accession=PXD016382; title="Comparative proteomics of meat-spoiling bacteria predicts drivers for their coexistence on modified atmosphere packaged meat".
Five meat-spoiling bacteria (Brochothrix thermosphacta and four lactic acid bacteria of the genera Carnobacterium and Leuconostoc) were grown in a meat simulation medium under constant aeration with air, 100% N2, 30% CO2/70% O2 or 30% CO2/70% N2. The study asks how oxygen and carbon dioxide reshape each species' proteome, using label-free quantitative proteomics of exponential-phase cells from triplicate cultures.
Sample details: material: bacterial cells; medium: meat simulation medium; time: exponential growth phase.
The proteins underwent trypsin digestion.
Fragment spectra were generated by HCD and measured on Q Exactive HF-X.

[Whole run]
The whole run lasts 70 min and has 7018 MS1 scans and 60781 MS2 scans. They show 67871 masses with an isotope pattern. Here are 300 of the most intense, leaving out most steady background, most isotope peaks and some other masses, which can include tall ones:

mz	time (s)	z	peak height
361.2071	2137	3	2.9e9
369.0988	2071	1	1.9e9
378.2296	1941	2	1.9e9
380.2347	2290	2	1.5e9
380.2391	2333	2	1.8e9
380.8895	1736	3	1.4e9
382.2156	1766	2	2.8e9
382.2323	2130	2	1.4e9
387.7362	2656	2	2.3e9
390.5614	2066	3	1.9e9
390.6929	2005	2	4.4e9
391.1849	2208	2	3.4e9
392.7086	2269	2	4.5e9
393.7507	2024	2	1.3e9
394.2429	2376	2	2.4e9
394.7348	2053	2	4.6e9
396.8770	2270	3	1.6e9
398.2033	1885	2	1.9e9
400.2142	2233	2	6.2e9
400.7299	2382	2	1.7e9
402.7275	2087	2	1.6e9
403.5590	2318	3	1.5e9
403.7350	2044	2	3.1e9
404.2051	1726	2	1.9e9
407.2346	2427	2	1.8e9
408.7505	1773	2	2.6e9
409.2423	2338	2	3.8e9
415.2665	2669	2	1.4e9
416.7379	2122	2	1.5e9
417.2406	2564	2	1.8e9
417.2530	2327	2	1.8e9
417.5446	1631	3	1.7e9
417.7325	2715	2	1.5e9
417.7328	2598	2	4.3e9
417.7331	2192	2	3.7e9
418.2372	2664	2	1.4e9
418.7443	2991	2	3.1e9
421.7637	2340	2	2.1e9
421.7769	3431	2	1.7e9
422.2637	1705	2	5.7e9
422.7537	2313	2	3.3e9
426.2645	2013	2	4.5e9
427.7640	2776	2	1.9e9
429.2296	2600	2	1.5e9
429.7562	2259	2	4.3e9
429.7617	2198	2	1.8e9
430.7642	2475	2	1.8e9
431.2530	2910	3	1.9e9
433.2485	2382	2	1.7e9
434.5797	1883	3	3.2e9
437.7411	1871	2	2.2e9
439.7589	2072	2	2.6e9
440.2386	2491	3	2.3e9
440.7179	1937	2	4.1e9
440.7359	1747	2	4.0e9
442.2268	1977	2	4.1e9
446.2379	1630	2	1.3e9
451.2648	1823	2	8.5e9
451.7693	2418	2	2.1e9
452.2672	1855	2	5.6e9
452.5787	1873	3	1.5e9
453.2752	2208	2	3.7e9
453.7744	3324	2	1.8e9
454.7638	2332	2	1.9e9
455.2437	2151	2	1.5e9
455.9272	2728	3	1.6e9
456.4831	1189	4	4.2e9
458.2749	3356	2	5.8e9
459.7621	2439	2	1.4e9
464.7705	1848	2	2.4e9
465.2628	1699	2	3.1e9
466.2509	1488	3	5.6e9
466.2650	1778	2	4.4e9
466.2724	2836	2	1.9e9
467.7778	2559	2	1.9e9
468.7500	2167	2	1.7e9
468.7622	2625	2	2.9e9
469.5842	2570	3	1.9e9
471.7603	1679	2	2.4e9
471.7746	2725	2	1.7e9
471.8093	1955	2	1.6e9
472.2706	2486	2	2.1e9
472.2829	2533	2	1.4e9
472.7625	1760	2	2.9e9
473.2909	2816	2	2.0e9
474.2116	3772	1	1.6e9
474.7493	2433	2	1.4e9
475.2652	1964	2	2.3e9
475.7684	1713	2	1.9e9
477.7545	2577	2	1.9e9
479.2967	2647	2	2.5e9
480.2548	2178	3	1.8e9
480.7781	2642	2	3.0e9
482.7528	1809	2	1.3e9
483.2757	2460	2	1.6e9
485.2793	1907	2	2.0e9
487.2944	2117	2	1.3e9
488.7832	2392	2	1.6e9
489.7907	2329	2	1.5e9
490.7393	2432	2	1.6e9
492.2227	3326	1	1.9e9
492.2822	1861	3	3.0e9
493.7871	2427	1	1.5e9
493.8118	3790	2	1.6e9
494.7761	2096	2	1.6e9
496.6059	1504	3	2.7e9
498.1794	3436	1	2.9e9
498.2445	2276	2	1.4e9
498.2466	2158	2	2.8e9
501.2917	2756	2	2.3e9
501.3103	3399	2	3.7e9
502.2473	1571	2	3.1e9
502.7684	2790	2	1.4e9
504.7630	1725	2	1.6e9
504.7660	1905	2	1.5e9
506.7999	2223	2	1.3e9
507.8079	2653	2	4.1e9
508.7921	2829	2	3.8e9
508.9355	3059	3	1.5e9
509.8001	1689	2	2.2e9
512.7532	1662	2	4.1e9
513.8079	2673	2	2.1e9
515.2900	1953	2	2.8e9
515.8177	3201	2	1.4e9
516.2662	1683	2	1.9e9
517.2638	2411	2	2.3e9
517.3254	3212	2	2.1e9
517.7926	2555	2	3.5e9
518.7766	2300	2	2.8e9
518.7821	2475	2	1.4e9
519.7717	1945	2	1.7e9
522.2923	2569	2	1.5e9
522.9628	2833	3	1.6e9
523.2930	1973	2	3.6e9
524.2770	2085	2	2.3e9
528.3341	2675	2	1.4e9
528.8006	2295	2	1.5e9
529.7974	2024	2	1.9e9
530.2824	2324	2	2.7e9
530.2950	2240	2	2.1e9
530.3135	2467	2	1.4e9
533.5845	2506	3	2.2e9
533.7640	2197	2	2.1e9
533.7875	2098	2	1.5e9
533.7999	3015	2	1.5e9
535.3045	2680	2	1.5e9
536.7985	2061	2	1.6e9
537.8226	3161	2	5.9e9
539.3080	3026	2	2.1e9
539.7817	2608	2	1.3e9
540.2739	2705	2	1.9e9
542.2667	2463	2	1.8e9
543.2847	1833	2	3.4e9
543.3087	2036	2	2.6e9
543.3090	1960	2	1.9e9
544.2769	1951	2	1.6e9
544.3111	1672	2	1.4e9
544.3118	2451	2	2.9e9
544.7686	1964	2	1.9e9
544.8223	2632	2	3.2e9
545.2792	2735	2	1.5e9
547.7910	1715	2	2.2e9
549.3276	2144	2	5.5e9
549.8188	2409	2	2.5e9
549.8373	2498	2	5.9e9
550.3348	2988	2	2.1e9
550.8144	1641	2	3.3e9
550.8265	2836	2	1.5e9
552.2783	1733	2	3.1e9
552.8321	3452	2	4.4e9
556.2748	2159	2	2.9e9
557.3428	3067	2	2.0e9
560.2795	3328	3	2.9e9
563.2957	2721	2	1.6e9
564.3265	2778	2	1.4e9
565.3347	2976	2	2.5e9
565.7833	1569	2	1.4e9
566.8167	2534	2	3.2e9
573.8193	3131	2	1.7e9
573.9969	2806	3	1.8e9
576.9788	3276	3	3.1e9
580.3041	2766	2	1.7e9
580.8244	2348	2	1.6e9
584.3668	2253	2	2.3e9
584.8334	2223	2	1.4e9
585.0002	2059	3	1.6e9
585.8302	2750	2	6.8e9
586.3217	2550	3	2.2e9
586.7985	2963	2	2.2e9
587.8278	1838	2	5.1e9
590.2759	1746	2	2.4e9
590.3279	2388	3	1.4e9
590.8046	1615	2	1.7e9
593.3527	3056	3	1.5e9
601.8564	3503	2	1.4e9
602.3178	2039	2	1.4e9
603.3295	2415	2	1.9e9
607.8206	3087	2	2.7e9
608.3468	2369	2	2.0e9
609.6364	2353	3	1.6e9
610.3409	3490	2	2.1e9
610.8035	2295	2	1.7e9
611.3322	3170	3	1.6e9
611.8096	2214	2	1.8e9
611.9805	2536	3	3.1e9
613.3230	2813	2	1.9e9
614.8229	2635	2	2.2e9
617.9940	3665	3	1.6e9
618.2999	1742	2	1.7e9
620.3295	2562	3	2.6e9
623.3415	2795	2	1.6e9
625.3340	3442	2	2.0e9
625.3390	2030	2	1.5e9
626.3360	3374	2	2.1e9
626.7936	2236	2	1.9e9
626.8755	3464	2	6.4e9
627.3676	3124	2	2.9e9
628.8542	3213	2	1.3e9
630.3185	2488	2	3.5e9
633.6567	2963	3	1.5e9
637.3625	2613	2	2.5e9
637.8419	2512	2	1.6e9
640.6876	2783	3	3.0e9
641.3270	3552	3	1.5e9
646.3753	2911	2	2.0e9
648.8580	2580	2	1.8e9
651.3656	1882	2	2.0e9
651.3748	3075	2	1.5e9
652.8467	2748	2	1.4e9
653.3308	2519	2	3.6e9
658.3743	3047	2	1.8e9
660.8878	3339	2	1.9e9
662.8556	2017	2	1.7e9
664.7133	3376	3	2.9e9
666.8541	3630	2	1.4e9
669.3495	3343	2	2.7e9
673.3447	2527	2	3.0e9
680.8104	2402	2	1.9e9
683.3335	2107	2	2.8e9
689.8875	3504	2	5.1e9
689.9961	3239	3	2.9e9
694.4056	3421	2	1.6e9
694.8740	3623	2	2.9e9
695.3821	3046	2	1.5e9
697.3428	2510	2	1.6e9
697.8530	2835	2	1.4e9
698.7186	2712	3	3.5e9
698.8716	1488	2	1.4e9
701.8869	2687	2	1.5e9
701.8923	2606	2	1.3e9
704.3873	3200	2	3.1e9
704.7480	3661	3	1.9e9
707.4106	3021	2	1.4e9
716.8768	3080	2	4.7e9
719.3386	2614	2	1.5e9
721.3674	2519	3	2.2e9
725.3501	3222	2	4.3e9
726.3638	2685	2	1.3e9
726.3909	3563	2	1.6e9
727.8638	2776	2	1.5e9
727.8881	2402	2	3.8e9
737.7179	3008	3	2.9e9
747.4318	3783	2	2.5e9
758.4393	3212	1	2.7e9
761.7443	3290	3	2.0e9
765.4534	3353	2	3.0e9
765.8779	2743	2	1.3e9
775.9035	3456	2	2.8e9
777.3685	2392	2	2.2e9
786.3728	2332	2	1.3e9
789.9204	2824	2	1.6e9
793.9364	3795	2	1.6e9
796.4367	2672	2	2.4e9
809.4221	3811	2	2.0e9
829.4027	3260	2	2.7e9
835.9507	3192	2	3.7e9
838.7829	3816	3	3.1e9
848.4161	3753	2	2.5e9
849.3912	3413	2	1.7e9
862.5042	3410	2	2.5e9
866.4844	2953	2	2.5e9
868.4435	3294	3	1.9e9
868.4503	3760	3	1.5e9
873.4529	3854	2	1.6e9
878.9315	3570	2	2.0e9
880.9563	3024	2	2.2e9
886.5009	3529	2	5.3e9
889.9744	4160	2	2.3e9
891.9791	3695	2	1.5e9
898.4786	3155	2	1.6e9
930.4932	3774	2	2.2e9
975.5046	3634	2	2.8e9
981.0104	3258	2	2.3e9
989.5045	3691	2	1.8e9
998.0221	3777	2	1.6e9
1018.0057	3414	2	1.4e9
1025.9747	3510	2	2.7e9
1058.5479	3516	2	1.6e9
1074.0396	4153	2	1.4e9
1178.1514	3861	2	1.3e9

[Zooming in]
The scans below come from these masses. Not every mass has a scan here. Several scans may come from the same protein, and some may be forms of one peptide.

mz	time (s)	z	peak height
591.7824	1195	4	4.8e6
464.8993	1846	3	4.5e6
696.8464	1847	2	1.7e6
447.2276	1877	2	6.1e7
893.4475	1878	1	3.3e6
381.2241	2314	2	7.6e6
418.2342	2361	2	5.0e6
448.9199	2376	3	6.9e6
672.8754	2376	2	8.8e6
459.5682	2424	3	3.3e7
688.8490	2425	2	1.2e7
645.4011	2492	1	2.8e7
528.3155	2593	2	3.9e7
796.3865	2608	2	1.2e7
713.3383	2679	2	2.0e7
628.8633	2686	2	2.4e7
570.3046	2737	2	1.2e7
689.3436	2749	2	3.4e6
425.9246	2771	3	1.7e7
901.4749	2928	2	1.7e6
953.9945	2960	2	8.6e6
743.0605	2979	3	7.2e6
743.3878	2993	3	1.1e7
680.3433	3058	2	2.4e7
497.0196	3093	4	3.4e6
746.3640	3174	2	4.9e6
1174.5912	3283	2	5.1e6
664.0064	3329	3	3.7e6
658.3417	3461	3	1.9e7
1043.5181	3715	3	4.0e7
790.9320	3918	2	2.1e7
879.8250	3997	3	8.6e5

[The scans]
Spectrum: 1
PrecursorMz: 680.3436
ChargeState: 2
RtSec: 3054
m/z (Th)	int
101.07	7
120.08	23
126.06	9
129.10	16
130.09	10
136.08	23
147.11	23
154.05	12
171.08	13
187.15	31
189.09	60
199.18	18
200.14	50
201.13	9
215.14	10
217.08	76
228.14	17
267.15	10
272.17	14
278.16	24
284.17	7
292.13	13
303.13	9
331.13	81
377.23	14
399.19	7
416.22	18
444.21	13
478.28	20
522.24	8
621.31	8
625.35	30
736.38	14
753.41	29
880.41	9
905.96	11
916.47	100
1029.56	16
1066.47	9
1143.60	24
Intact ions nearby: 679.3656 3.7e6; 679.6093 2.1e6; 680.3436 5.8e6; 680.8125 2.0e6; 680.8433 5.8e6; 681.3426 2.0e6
Peptide: SENIYQFTVMK (prob. 99%)
Fragment ions: imm Q = 101.07; imm F = 120.08; y1-H2O = 129.10; y1-NH3 = 130.09; imm Y = 136.08; y1 = 147.11; a2 = 189.09; int(NI-CO) = 200.14; int(TV) = 201.13; b2 = 217.08; int(NI) = 228.14; y2 = 278.16; int(YQ) = 292.13; a3 = 303.13; b3 = 331.13; y3 = 377.23; a4 = 416.22; b4 = 444.21; y4 = 478.28; y5 = 625.35; y6-NH3 = 736.38; y6 = 753.41; y7 = 916.47; y8 = 1029.56; y9 = 1143.60

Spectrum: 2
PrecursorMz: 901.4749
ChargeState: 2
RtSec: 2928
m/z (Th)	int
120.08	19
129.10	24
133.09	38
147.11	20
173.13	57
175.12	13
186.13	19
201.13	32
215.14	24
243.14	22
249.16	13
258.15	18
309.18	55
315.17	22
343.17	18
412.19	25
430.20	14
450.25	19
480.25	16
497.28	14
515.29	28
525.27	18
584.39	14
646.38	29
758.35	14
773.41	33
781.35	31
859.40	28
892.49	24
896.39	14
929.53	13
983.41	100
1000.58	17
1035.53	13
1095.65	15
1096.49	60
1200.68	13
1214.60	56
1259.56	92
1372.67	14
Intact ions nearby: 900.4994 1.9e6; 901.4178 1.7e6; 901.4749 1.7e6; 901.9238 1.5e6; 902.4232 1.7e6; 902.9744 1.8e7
Peptide: not identified

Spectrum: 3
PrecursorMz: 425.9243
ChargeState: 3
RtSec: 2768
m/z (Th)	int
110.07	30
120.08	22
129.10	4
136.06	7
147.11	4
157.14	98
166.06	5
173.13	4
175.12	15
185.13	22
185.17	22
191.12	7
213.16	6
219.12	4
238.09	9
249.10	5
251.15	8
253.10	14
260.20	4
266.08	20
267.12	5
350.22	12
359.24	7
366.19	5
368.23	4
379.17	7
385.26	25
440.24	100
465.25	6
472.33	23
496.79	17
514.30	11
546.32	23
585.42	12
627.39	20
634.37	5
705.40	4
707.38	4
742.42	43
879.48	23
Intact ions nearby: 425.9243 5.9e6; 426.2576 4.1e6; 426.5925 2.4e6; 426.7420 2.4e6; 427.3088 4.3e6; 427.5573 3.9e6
Peptide: AIVIHDIEPLR (prob. 99%)
Fragment ions: imm H = 110.07; a2 = 157.14; y1 = 175.12; b2 = 185.13; int(IV-CO) = 185.17; int(IV) = 213.16; int(IH) = 251.15; int(HD) = 253.10; int(VIH) = 350.22; y3-NH3 = 368.23; y3 = 385.26; y7 2+ = 440.24; int(VIHD) = 465.25; y8 2+ = 496.79; y4 = 514.30; y9 2+ = 546.32; y5 = 627.39; y6 = 742.42; y7 = 879.48

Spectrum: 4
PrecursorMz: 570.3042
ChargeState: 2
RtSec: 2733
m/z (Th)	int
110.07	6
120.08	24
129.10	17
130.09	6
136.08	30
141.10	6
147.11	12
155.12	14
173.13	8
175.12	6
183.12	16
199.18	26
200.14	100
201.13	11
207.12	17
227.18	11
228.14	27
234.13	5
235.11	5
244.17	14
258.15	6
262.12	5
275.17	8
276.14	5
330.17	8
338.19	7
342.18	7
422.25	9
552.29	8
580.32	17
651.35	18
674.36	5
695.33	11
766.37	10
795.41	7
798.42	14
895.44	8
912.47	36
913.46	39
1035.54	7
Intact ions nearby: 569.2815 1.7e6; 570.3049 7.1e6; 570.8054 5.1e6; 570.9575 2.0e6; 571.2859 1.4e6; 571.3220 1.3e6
Peptide: NINFAGTFQK (prob. 99%)
Fragment ions: imm F = 120.08; y1-H2O = 129.10; y1-NH3 = 130.09; y1 = 147.11; a2 = 200.14; b2 = 228.14; int(NF-CO) = 234.13; y2-NH3 = 258.15; int(NF) = 262.12; y2 = 275.17; int(FQ) = 276.14; b3 = 342.18; y3 = 422.25; y5 = 580.32; y6 = 651.35; y7 = 798.42; y8-NH3 = 895.44; y8 = 912.47

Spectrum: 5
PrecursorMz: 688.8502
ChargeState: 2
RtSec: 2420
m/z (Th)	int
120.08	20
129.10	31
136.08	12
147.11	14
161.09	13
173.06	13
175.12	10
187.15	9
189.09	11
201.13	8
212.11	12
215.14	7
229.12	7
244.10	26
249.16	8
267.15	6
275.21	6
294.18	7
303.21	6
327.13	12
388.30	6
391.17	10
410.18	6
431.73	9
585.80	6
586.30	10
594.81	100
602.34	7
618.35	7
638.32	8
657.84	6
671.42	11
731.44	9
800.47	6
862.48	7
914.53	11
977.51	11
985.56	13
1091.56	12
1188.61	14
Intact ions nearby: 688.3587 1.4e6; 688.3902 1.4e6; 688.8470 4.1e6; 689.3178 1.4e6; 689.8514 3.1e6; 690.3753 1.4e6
Peptide: TSPNDMIDDIKK (prob. 99%)
Fragment ions: y1-H2O = 129.10; y1 = 147.11; a2 = 161.09; b2 = 189.09; int(ID-CO) = 201.13; int(PN) = 212.11; int(ID) = 229.12; y2 = 275.21; int(PND) = 327.13; y3 = 388.30; y10-H2O 2+ = 585.80; y10-NH3 2+ = 586.30; y10 2+ = 594.81; y5 = 618.35; y11 2+ = 638.32; y6 = 731.44; y7 = 862.48; y8 = 977.51; y9 = 1091.56; y10 = 1188.61

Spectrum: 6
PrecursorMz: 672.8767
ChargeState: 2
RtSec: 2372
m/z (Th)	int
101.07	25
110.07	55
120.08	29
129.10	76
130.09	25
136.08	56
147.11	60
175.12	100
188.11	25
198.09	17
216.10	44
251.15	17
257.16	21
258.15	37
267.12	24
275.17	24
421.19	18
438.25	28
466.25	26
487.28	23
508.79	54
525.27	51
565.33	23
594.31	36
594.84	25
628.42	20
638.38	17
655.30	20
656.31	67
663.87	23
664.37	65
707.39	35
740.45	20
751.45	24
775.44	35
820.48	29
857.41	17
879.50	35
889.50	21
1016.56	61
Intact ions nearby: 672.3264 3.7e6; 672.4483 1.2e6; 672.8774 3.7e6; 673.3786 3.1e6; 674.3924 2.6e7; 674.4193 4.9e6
Peptide: NTLHQLISYQK (prob. 99%)
Fragment ions: imm Q = 101.07; imm H = 110.07; y1-H2O = 129.10; y1-NH3 = 130.09; imm Y = 136.08; y1 = 147.11; a2 = 188.11; b2-H2O = 198.09; b2 = 216.10; int(LH) = 251.15; y2-H2O = 257.16; y2-NH3 = 258.15; y2 = 275.17; y3 = 438.25; b4 = 466.25; y8 2+ = 508.79; y4 = 525.27; y9 2+ = 565.33; b5 = 594.31; precursor-H2O 2+ = 663.87; precursor-NH3 2+ = 664.37; b6 = 707.39; y6 = 751.45; b7 = 820.48; y7 = 879.50; b8-H2O = 889.50; y8 = 1016.56

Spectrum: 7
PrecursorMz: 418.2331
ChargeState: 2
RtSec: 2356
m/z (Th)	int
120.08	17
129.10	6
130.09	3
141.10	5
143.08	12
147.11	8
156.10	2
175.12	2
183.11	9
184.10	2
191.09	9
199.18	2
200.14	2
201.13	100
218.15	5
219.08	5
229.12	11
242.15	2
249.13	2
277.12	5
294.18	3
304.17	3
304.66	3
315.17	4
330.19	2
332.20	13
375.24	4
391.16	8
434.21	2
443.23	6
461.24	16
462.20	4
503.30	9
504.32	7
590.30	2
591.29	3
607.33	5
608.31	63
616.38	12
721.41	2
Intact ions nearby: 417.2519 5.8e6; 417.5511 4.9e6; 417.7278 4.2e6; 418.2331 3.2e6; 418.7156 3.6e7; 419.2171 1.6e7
Peptide: NTDPLFK picked at isotope +1 (prob. 35%); or another sequence or form (prob. 65%)
Fragment ions: imm F = 120.08; y1-H2O = 129.10; y1-NH3 = 130.09; y1 = 147.11; y2 = 294.18; y4 = 504.32

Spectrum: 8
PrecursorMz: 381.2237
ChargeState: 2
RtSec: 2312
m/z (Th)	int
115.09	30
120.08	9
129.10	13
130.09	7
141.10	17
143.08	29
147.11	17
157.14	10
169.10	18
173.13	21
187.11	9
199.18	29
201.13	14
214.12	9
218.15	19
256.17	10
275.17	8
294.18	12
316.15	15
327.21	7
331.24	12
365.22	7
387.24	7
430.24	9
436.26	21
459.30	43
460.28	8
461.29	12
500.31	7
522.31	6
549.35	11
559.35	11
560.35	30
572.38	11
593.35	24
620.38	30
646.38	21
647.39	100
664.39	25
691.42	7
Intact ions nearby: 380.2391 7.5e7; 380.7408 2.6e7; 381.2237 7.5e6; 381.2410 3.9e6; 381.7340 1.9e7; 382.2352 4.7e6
Peptide: PAALFSR (prob. 50%); or another sequence or form (prob. 50%)
Fragment ions: imm F = 120.08; a2 = 141.10; b2 = 169.10; y4 = 522.31; y5 = 593.35; y6 = 664.39

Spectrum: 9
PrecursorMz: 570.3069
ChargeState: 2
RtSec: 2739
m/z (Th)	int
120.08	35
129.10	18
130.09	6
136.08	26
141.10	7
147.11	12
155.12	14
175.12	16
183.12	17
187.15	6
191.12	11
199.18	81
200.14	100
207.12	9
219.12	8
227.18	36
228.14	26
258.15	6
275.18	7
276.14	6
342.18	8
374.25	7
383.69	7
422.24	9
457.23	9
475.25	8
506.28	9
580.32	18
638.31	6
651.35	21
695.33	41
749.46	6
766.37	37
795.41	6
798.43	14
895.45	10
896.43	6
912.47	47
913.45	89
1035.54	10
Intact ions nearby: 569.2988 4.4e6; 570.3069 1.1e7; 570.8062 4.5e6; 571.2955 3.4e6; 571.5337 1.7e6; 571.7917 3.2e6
The same precursor as scan 4 and at about the same time. The peaks in common include scan 4's b3, y1, y2, y3, y5, y6, y7 and y8.
Peptide: NINFAGTFQK (prob. 90%)
Fragment ions: imm F = 120.08; y1-H2O = 129.10; y1-NH3 = 130.09; y1 = 147.11; a2 = 200.14; b2 = 228.14; y2-NH3 = 258.15; y2 = 275.18; int(FAG) = 276.14; b3 = 342.18; y3 = 422.24; y5 = 580.32; y6 = 651.35; y7 = 798.43; y8-NH3 = 895.45; y8 = 912.47

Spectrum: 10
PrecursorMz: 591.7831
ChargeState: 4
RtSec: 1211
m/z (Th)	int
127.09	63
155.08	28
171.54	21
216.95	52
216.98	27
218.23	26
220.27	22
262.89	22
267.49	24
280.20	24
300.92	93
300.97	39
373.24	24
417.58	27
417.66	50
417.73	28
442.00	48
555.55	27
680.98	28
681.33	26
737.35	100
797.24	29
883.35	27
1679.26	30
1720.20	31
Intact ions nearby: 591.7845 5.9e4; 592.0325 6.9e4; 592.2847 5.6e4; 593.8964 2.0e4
Peptide: unidentified

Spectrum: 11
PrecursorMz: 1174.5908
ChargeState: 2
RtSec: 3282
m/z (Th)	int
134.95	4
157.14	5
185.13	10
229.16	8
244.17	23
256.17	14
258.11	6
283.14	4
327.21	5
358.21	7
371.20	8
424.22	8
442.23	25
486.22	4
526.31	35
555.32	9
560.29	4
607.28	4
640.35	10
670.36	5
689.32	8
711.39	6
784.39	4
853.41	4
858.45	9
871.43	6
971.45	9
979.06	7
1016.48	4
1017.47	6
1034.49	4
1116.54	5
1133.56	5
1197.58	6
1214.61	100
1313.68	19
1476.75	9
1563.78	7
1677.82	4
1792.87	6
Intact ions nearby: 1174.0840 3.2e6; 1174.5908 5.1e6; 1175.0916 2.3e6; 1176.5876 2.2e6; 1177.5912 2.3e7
Peptide: ALAADIDNSYVPMQFANPANPK picked at isotope +1 (prob. 99%)
Fragment ions: a2 = 157.14; b2 = 185.13; y2 = 244.17; b3 = 256.17; int(AAD) = 258.11; int(ANP) = 283.14; b4 = 327.21; y3 = 358.21; int(LAAD) = 371.20; b5-H2O = 424.22; b5 = 442.23; y5 = 526.31; b6 = 555.32; y6 = 640.35; int(PMQFAN) = 689.32; y7 = 711.39; b8 = 784.39; b9-H2O = 853.41; y8 = 858.45; b9 = 871.43; b10-H2O = 1016.48; b10-NH3 = 1017.47; b10 = 1034.49; b11-NH3 = 1116.54; b11 = 1133.56; y11-NH3 = 1197.58; y11 = 1214.61; y12 = 1313.68; y13 = 1476.75; y14 = 1563.78; y15 = 1677.82; y16 = 1792.87

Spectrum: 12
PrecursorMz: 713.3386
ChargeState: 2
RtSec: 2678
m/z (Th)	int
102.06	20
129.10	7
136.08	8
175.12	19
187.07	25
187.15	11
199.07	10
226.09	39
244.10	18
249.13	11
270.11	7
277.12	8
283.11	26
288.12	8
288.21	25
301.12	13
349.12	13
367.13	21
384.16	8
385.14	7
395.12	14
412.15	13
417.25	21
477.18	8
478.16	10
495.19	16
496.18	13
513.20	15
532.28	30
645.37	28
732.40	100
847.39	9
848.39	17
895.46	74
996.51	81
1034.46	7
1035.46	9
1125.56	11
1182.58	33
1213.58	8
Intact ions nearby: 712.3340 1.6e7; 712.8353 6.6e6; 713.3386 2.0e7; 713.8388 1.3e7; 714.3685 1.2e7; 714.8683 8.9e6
Peptide: ENGETYSLDELR (prob. 99%)
Fragment ions: a1 = 102.06; imm Y = 136.08; y1 = 175.12; int(GE) = 187.07; b2-H2O = 226.09; b2 = 244.10; int(GET-H2O) = 270.11; b3-H2O = 283.11; int(GET) = 288.12; y2 = 288.21; b3 = 301.12; b4-H2O = 412.15; y3 = 417.25; b5-H2O = 513.20; y4 = 532.28; y5 = 645.37; y6 = 732.40; y7 = 895.46; y8 = 996.51; y9 = 1125.56; y10 = 1182.58

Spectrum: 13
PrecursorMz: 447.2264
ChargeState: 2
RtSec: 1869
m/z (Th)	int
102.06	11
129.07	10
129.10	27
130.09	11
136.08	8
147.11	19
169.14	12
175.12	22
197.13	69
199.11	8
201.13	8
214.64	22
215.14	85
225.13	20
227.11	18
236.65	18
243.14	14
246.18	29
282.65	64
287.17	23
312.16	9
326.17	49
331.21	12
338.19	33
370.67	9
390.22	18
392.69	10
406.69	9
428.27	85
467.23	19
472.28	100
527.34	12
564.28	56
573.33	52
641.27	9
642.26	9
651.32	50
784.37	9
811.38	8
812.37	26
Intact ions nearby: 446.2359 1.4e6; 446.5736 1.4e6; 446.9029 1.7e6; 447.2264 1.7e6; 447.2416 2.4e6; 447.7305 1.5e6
Peptide: ELSPEYR (prob. 99%)
Fragment ions: a1 = 102.06; imm Y = 136.08; y1 = 175.12; a2 = 215.14; b2-H2O = 225.13; b2 = 243.14; y4 2+ = 282.65; b3-H2O = 312.16; y2 = 338.19; y3 = 467.23; y4 = 564.28; y5 = 651.32

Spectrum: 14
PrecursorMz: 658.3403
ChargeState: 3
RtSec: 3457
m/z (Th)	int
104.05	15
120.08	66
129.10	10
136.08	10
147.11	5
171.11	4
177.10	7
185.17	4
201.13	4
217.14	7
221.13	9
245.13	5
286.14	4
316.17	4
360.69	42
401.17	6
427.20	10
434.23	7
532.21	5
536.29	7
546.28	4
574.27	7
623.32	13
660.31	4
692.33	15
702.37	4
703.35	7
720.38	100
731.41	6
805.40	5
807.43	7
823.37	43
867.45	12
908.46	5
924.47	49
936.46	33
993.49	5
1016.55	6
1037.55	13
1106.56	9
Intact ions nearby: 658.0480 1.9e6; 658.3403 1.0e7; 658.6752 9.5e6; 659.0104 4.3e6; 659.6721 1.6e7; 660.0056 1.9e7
Peptide: YKDDGLMILGFPSNQFK (prob. 99%)
Fragment ions: imm M = 104.05; imm F = 120.08; y1-H2O = 129.10; imm Y = 136.08; y1 = 147.11; int(GL) = 171.11; int(LM-CO) = 217.14; int(LM) = 245.13; int(DGL) = 286.14; y6 2+ = 360.69; int(DDGL) = 401.17; int(PSNQ) = 427.20; y7 2+ = 434.23; y4 = 536.29; int(PSNQF) = 574.27; y5 = 623.32; b6 = 692.33; y6-H2O = 702.37; y6-NH3 = 703.35; y6 = 720.38; b7 = 823.37; y7 = 867.45; a8 = 908.46; y8 = 924.47; b8 = 936.46; y9 = 1037.55; b10 = 1106.56

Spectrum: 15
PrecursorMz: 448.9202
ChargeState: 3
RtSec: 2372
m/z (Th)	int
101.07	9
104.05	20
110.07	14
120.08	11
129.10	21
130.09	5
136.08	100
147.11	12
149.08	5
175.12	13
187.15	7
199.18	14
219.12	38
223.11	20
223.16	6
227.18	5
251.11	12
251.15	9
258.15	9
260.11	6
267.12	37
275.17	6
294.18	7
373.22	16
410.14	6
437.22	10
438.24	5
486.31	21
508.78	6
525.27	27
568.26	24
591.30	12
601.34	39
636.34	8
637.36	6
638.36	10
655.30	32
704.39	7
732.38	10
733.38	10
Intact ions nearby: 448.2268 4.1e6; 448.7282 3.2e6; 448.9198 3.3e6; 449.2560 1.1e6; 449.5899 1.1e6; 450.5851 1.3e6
Same neutral mass as scan 6, at another charge and at about the same time. Shared peaks include scan 6's y1, y2, y3, y4 and y8 2+.
Peptide: NTLHQLISYQK (prob. 99%)
Fragment ions: imm Q = 101.07; imm H = 110.07; y1-H2O = 129.10; y1-NH3 = 130.09; imm Y = 136.08; y1 = 147.11; y2-NH3 = 258.15; y2 = 275.17; y3 = 438.24; y8 2+ = 508.78; y4 = 525.27; b10-NH3 2+ = 591.30; y5 = 638.36
Likely interfering peptide: YMDLPTR (2+, m/z 448.23): y1 = 175.12; y3 = 373.22; b3 = 410.14; y4 = 486.31; y5 = 601.34; y6 = 732.38

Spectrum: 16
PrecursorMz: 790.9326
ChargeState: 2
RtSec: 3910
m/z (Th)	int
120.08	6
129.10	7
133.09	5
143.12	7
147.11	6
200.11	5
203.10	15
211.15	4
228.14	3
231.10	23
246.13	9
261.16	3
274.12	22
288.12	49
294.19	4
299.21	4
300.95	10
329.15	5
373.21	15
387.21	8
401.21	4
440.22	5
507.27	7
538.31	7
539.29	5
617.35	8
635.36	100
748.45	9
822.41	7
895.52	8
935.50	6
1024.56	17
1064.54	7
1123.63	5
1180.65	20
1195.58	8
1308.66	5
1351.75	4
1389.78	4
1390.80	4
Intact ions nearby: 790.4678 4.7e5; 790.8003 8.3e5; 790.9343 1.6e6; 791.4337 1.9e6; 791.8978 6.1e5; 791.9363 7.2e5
Peptide: TEGIGVEFIPPFFK (prob. 99%)
Fragment ions: imm F = 120.08; y1-H2O = 129.10; y1 = 147.11; a2 = 203.10; int(IP) = 211.15; int(GIG) = 228.14; b2 = 231.10; int(FI) = 261.16; b3 = 288.12; y2 = 294.19; a4 = 373.21; b4 = 401.21; b5-H2O = 440.22; y4 = 538.31; b6-H2O = 539.29; y5 = 635.36; y6 = 748.45; y7 = 895.52; y8 = 1024.56; y9 = 1123.63; y10 = 1180.65
Likely interfering peptide: SWLMELAEEQFAK (2+, m/z 791.40): b2 = 274.12; b3 = 387.21; y7 = 822.41; y8 = 935.50; y9 = 1064.54; y10 = 1195.58; y11 = 1308.66

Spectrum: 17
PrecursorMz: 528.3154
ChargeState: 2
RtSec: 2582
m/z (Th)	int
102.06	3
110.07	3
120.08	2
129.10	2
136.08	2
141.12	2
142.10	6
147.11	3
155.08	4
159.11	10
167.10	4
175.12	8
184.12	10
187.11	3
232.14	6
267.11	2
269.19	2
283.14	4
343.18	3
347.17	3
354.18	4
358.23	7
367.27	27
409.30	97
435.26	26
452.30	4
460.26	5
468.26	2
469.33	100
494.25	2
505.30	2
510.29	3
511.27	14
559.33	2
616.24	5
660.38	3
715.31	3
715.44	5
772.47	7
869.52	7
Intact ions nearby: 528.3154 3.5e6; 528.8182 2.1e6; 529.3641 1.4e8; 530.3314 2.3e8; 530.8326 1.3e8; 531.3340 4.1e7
Peptide: SVPGPLGSTIK (prob. 99%)
Fragment ions: y1-H2O = 129.10; y1 = 147.11; a2 = 159.11; b2 = 187.11; y7 2+ = 358.23; y9 2+ = 435.26; y5 = 505.30; y7 = 715.44; y8 = 772.47; y9 = 869.52

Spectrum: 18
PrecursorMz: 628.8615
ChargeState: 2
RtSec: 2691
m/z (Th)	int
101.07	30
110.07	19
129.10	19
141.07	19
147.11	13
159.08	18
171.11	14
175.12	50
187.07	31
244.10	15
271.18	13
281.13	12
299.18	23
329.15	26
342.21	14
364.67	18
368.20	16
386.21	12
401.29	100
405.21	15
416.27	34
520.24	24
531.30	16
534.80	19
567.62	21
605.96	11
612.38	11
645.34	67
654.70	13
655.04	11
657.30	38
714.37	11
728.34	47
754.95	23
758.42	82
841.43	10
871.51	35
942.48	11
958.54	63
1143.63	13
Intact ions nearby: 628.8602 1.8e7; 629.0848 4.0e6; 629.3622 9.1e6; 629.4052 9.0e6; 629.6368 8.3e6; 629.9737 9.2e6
Peptide: LGQSLINDGIAR (prob. 99%)
Fragment ions: imm Q = 101.07; b2 = 171.11; y1 = 175.12; a3 = 271.18; b3 = 299.18; b4-H2O = 368.20; b4 = 386.21; y4 = 416.27; y5 = 531.30; y10-H2O 2+ = 534.80; b6 = 612.38; y6 = 645.34; y7 = 758.42; y8 = 871.51; y9 = 958.54; y11 = 1143.63

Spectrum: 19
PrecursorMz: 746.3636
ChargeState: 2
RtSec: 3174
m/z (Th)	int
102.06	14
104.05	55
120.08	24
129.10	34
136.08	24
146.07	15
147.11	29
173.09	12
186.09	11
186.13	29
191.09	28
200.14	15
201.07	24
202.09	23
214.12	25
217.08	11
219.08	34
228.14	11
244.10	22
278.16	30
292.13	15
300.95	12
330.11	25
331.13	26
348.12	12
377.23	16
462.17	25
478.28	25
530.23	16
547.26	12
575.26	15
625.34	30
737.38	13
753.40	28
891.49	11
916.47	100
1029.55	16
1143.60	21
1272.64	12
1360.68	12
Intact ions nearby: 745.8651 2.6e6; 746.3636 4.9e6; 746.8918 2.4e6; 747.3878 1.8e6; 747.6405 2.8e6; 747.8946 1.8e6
Peptide: MSENIYQFTVMK picked at isotope +1 (prob. 99%)
Fragment ions: imm E = 102.06; imm M = 104.05; imm F = 120.08; y1-H2O = 129.10; imm Y = 136.08; y1 = 147.11; a2 = 191.09; int(NI-CO) = 200.14; b2-H2O = 201.07; int(SE) = 217.08; b2 = 219.08; int(NI) = 228.14; int(EN) = 244.10; y2 = 278.16; int(YQ) = 292.13; b3-H2O = 330.11; int(SEN) = 331.13; b3 = 348.12; y3 = 377.23; b4 = 462.17; y4 = 478.28; a5 = 547.26; b5 = 575.26; y5 = 625.34; y6 = 753.40; y7 = 916.47; y8 = 1029.55; y9 = 1143.60; y10 = 1272.64

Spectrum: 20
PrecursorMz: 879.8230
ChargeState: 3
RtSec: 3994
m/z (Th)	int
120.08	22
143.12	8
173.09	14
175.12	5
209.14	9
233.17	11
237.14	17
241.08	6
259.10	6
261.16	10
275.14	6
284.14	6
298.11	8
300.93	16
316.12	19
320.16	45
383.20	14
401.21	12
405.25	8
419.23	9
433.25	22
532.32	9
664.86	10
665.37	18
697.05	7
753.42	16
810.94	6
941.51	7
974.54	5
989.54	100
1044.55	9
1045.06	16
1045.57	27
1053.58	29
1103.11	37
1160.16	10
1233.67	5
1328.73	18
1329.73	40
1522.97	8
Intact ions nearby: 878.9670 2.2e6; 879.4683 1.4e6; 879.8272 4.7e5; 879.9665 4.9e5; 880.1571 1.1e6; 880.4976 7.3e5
Peptide: TAFIVQPLFDYLSQPRPAALFSR (prob. 90%)
Fragment ions: imm F = 120.08; b2 = 173.09; y1 = 175.12; int(FI-CO) = 233.17; int(FI) = 261.16; b3 = 320.16; a4 = 405.25; int(ALFS) = 419.23; b4 = 433.25; b5 = 532.32; y13 2+ = 753.42; y14 2+ = 810.94; y17 2+ = 989.54; y18-NH3 2+ = 1045.06; y18-NH3 2+ isotope = 1045.57; y18 2+ = 1053.58; y19 2+ = 1103.11

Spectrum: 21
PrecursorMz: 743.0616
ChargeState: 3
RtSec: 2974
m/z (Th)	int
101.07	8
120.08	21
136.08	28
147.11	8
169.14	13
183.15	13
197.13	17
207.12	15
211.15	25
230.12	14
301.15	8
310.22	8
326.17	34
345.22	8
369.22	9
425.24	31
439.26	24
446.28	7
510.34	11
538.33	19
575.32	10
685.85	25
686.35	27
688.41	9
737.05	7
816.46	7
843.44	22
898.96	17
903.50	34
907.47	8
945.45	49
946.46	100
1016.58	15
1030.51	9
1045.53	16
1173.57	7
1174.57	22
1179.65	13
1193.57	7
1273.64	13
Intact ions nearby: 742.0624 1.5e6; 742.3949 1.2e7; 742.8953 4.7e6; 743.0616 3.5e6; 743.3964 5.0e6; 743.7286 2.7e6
Peptide: QTALQGGFSSAYLSQIENGKK (prob. 99%)
Fragment ions: a1 = 101.07; imm F = 120.08; imm Y = 136.08; y1 = 147.11; b2 = 230.12; b3 = 301.15; y4 = 446.28; y5 = 575.32; y6 = 688.41; precursor-H2O 3+ = 737.05; y7 = 816.46; y16 2+ = 843.44; y17-NH3 2+ = 898.96; y8 = 903.50; y17 2+ = 907.47; y9 = 1016.58; b11-H2O = 1030.51; y10 = 1179.65; b12-H2O = 1193.57
Likely interfering peptide: IPVEVPETEWAGR (2+, m/z 741.89): b2 = 211.15; b3 = 310.22; b4 = 439.26; b5 = 538.33; y8 = 945.45; y10 = 1173.57

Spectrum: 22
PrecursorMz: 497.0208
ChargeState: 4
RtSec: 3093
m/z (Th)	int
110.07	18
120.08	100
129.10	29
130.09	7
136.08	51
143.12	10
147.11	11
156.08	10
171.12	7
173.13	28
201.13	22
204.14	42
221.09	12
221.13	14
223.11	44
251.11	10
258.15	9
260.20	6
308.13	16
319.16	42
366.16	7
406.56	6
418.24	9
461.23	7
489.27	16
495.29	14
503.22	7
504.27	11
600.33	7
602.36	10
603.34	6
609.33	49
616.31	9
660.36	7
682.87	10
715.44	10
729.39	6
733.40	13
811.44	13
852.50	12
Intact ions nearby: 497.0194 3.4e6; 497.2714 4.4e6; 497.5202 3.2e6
Peptide: LSYGVTFPMHHLIAVN[Deamidated]GK (prob. 99%)
Fragment ions: imm H = 110.07; imm F = 120.08; y1-H2O = 129.10; y1-NH3 = 130.09; imm Y = 136.08; int(AV-CO) = 143.12; y1 = 147.11; int(AV) = 171.12; a2 = 173.13; b2 = 201.13; y2 = 204.14; int(YG) = 221.09; int(SY-CO) = 223.11; int(SY) = 251.11; int(GVT) = 258.15; int(SYG) = 308.13; y3 = 319.16; int(PMH) = 366.16; y11 3+ = 406.56; y4 = 418.24; y5 = 489.27; y9 2+ = 495.29; int(PMHH) = 503.22; y6 = 602.36; y11 2+ = 609.33; int(PMHHL) = 616.31; y12 2+ = 682.87; y7 = 715.44; int(PMHHLI) = 729.39; y13 2+ = 733.40; y15 2+ = 811.44; y8 = 852.50

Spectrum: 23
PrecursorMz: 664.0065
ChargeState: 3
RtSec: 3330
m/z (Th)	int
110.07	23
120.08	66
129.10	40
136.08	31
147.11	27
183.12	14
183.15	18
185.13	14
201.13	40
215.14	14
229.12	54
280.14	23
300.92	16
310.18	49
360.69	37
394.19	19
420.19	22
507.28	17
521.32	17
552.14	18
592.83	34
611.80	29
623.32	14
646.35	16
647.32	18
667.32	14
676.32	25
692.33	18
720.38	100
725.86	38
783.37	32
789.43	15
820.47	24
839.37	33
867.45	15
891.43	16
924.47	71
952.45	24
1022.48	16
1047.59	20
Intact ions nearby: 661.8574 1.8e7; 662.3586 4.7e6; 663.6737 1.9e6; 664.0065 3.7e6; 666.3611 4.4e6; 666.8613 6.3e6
Peptide: YKDDGLM[Oxidation]ILGFPSNQFK picked at isotope +1 (prob. 99%)
Fragment ions: imm F = 120.08; y1-H2O = 129.10; imm Y = 136.08; y1 = 147.11; y6 2+ = 360.69; b7 2+ = 420.19; y5 = 623.32; b6 = 692.33; y6 = 720.38; b7 = 839.37; y7 = 867.45; y8 = 924.47; b8 = 952.45

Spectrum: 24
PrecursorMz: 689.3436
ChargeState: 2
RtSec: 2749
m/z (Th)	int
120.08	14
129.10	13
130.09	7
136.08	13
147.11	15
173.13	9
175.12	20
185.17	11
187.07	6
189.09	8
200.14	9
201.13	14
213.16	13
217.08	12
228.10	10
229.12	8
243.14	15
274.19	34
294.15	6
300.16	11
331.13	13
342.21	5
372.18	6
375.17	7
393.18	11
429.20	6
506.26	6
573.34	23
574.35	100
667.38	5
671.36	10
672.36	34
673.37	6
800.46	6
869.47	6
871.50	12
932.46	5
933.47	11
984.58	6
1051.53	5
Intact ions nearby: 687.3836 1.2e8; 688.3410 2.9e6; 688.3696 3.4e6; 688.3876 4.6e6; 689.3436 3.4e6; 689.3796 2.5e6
Peptide: SENIYQFTVM[Oxidation]K picked at isotope +2 (prob. 85%); or another sequence or form (prob. 15%)
Fragment ions: imm F = 120.08; y1-H2O = 129.10; y1-NH3 = 130.09; imm Y = 136.08; y1 = 147.11; a2 = 189.09; b2 = 217.08; y2 = 294.15; b3 = 331.13; y7 = 932.46; y7 isotope = 933.47

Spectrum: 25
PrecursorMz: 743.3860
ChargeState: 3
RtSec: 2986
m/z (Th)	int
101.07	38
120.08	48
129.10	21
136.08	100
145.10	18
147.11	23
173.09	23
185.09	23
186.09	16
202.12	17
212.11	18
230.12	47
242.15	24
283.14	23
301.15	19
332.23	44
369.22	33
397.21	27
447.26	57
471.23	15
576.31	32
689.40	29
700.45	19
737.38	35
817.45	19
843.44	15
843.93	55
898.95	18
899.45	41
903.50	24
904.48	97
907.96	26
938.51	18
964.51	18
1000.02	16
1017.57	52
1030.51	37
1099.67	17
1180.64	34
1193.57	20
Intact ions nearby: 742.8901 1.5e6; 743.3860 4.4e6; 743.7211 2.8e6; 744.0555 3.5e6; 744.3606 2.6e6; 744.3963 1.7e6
Against scan 21, the neutral mass is about 0.97 Da heavier. Recurring here: scan 21's b2, b3 and y1. Moved by the same mass: that scan's y4 to 447.26, y5 to 576.31, y6 to 689.40, y7 to 817.45, y8 to 904.48.
Peptide: QTALQGGFSSAYLSQIEN[Deamidated]GKK (prob. 99%)
Fragment ions: a1 = 101.07; imm F = 120.08; y1-H2O = 129.10; imm Y = 136.08; int(TA-CO) = 145.10; y1 = 147.11; int(TA) = 173.09; int(QG) = 186.09; a2 = 202.12; b2-H2O = 212.11; b2 = 230.12; int(LQ) = 242.15; b3-H2O = 283.14; b3 = 301.15; y3 = 332.23; b4-NH3 = 397.21; y4 = 447.26; y5 = 576.31; y6 = 689.40; precursor-H2O 3+ = 737.38; y7 = 817.45; y16 2+ = 843.93; y17-H2O 2+ = 898.95; y17-NH3 2+ = 899.45; y8 = 904.48; y17 2+ = 907.96; y18 2+ = 964.51; y19 2+ = 1000.02; y9 = 1017.57; b11-H2O = 1030.51; y10 = 1180.64; b12-H2O = 1193.57

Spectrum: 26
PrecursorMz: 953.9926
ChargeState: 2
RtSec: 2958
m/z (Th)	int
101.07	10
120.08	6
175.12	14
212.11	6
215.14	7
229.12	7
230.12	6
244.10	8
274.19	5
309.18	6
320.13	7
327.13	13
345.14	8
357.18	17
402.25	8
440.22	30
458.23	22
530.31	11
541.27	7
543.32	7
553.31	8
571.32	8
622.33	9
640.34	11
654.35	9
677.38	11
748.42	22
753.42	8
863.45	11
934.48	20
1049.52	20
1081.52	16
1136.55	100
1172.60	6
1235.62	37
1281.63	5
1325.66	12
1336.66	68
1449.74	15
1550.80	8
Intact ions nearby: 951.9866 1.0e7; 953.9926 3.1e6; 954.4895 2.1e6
Peptide: IDQTLTVSDADAFQQVR (prob. 99%)
Fragment ions: imm Q = 101.07; imm F = 120.08; y1 = 175.12; int(QT-H2O) = 212.11; int(TL) = 215.14; b2 = 229.12; int(QT) = 230.12; int(DQ) = 244.10; y2 = 274.19; int(DQT-H2O) = 327.13; int(DQT) = 345.14; b3 = 357.18; y3 = 402.25; b4-H2O = 440.22; b4 = 458.23; y4 = 530.31; a5 = 543.32; b5-H2O = 553.31; b5 = 571.32; b6-H2O = 654.35; y5 = 677.38; y6 = 748.42; b7-H2O = 753.42; y7 = 863.45; y8 = 934.48; y9 = 1049.52; y10 = 1136.55; y11 = 1235.62; y12 = 1336.66; y13 = 1449.74; y14 = 1550.80

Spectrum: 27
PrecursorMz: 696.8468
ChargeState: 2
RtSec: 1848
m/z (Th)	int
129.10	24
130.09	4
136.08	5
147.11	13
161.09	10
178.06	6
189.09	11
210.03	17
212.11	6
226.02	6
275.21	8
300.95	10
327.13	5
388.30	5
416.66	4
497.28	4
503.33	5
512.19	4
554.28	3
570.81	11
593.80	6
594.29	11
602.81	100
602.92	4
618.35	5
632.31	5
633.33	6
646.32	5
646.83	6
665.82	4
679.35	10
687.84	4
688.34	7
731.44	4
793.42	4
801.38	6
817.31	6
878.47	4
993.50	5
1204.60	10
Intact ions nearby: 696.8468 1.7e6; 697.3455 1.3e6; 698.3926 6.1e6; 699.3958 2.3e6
Relative to scan 5, the neutral mass is about 15.99 Da heavier. Shared peaks include that scan's b2, y1, y2, y3, y5 and y6. Moved by the same mass, divided by the ion's charge: that scan's y7 to 878.47, y8 to 993.50, y10 to 1204.60, y10 2+ to 602.81, y11 2+ to 646.32.
Peptide: TSPNDM[Oxidation]IDDIKK (prob. 99%)
Fragment ions: y1-H2O = 129.10; y1-NH3 = 130.09; y1 = 147.11; a2 = 161.09; b2 = 189.09; int(PN) = 212.11; y2 = 275.21; int(PND) = 327.13; y3 = 388.30; y4 = 503.33; y9 2+ = 554.28; y10-CH4SO 2+ = 570.81; y10-H2O 2+ = 593.80; y10-NH3 2+ = 594.29; y10 2+ = 602.81; y5 = 618.35; y11 2+ = 646.32; precursor-H2O 2+ = 687.84; precursor-NH3 2+ = 688.34; y6 = 731.44; y7 = 878.47; y8 = 993.50; y10 = 1204.60

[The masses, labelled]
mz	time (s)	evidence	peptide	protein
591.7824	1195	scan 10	unknown	-
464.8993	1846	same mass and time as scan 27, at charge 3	TSPNDM[Oxidation]IDDIKK	Glutathione peroxidase (A0AB35FZM7)
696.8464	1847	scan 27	TSPNDM[Oxidation]IDDIKK	Glutathione peroxidase (A0AB35FZM7)
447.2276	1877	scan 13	ELSPEYR	Helix-turn-helix transcriptional regulator (A0AB35G1I0)
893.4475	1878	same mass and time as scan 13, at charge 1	ELSPEYR	Helix-turn-helix transcriptional regulator (A0AB35G1I0)
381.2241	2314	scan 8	PAALFSR (only a guess)	Sugar transferase (A0AB35FXD3), if the peptide is right
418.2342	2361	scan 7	NTDPLFK picked at isotope +1 (only a guess)	Glutathione peroxidase (A0AB35FZM7), if the peptide is right
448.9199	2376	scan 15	NTLHQLISYQK	Sugar transferase (A0AB35FXD3)
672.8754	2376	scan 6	NTLHQLISYQK	Sugar transferase (A0AB35FXD3)
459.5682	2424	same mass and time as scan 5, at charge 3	TSPNDMIDDIKK	Glutathione peroxidase (A0AB35FZM7)
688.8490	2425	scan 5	TSPNDMIDDIKK	Glutathione peroxidase (A0AB35FZM7)
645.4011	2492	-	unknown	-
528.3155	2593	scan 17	SVPGPLGSTIK	Glutathione peroxidase (A0AB35FZM7)
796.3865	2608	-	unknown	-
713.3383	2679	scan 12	ENGETYSLDELR	Glutathione peroxidase (A0AB35FZM7)
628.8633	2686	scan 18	LGQSLINDGIAR	Cysteine synthase family protein (A0ABS7V0S6)
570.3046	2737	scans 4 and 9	NINFAGTFQK	Sugar transferase (A0AB35FXD3)
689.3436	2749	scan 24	SENIYQFTVM[Oxidation]K picked at isotope +2	Glutathione peroxidase (A0AB35FZM7)
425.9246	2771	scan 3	AIVIHDIEPLR	Sugar transferase (A0AB35FXD3)
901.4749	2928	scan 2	unknown	-
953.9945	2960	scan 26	IDQTLTVSDADAFQQVR	Cysteine synthase family protein (A0ABS7V0S6)
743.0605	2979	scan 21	QTALQGGFSSAYLSQIENGKK	Helix-turn-helix transcriptional regulator (A0AB35G1I0)
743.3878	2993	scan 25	QTALQGGFSSAYLSQIEN[Deamidated]GKK	Helix-turn-helix transcriptional regulator (A0AB35G1I0)
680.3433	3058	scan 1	SENIYQFTVMK	Glutathione peroxidase (A0AB35FZM7)
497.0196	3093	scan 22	LSYGVTFPMHHLIAVN[Deamidated]GK	Glutathione peroxidase (A0AB35FZM7)
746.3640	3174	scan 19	MSENIYQFTVMK picked at isotope +1	Glutathione peroxidase (A0AB35FZM7)
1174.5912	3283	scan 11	ALAADIDNSYVPMQFANPANPK picked at isotope +1	Cysteine synthase family protein (A0ABS7V0S6)
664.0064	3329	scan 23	YKDDGLM[Oxidation]ILGFPSNQFK picked at isotope +1	Glutathione peroxidase (A0AB35FZM7)
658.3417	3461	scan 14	YKDDGLMILGFPSNQFK	Glutathione peroxidase (A0AB35FZM7)
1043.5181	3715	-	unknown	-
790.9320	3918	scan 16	TEGIGVEFIPPFFK	Cysteine synthase family protein (A0ABS7V0S6)
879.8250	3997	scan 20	TAFIVQPLFDYLSQPRPAALFSR	Sugar transferase (A0AB35FXD3)

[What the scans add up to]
- Scans 1, 5, 12, 14, 17, 19, 22, 23, 24 and 27: 7 peptides of Glutathione peroxidase (KII88_05915, A0AB35FZM7). These scans cover residues 1-24, 53-69, 84-101, 113-123 and 145-156 of its 159 residues. Scan 7 may belong here too.
- Scans 3, 4, 6, 9, 15 and 20: 4 peptides of Sugar transferase (KII88_01930, A0AB35FXD3). These scans cover residues 96-106, 142-174 and 320-330 of its 336 residues. Scan 8 may belong here too.
- Scans 11, 16, 18 and 26: 4 peptides of Cysteine synthase family protein (KIJ07_00790, A0ABS7V0S6). These scans cover residues 45-56, 129-150, 218-231 and 235-251 of its 304 residues.
- Scans 13, 21 and 25: 2 peptides of Helix-turn-helix transcriptional regulator (KII88_09005, A0AB35G1I0). These scans cover residues 24-44 and 103-109 of its 126 residues.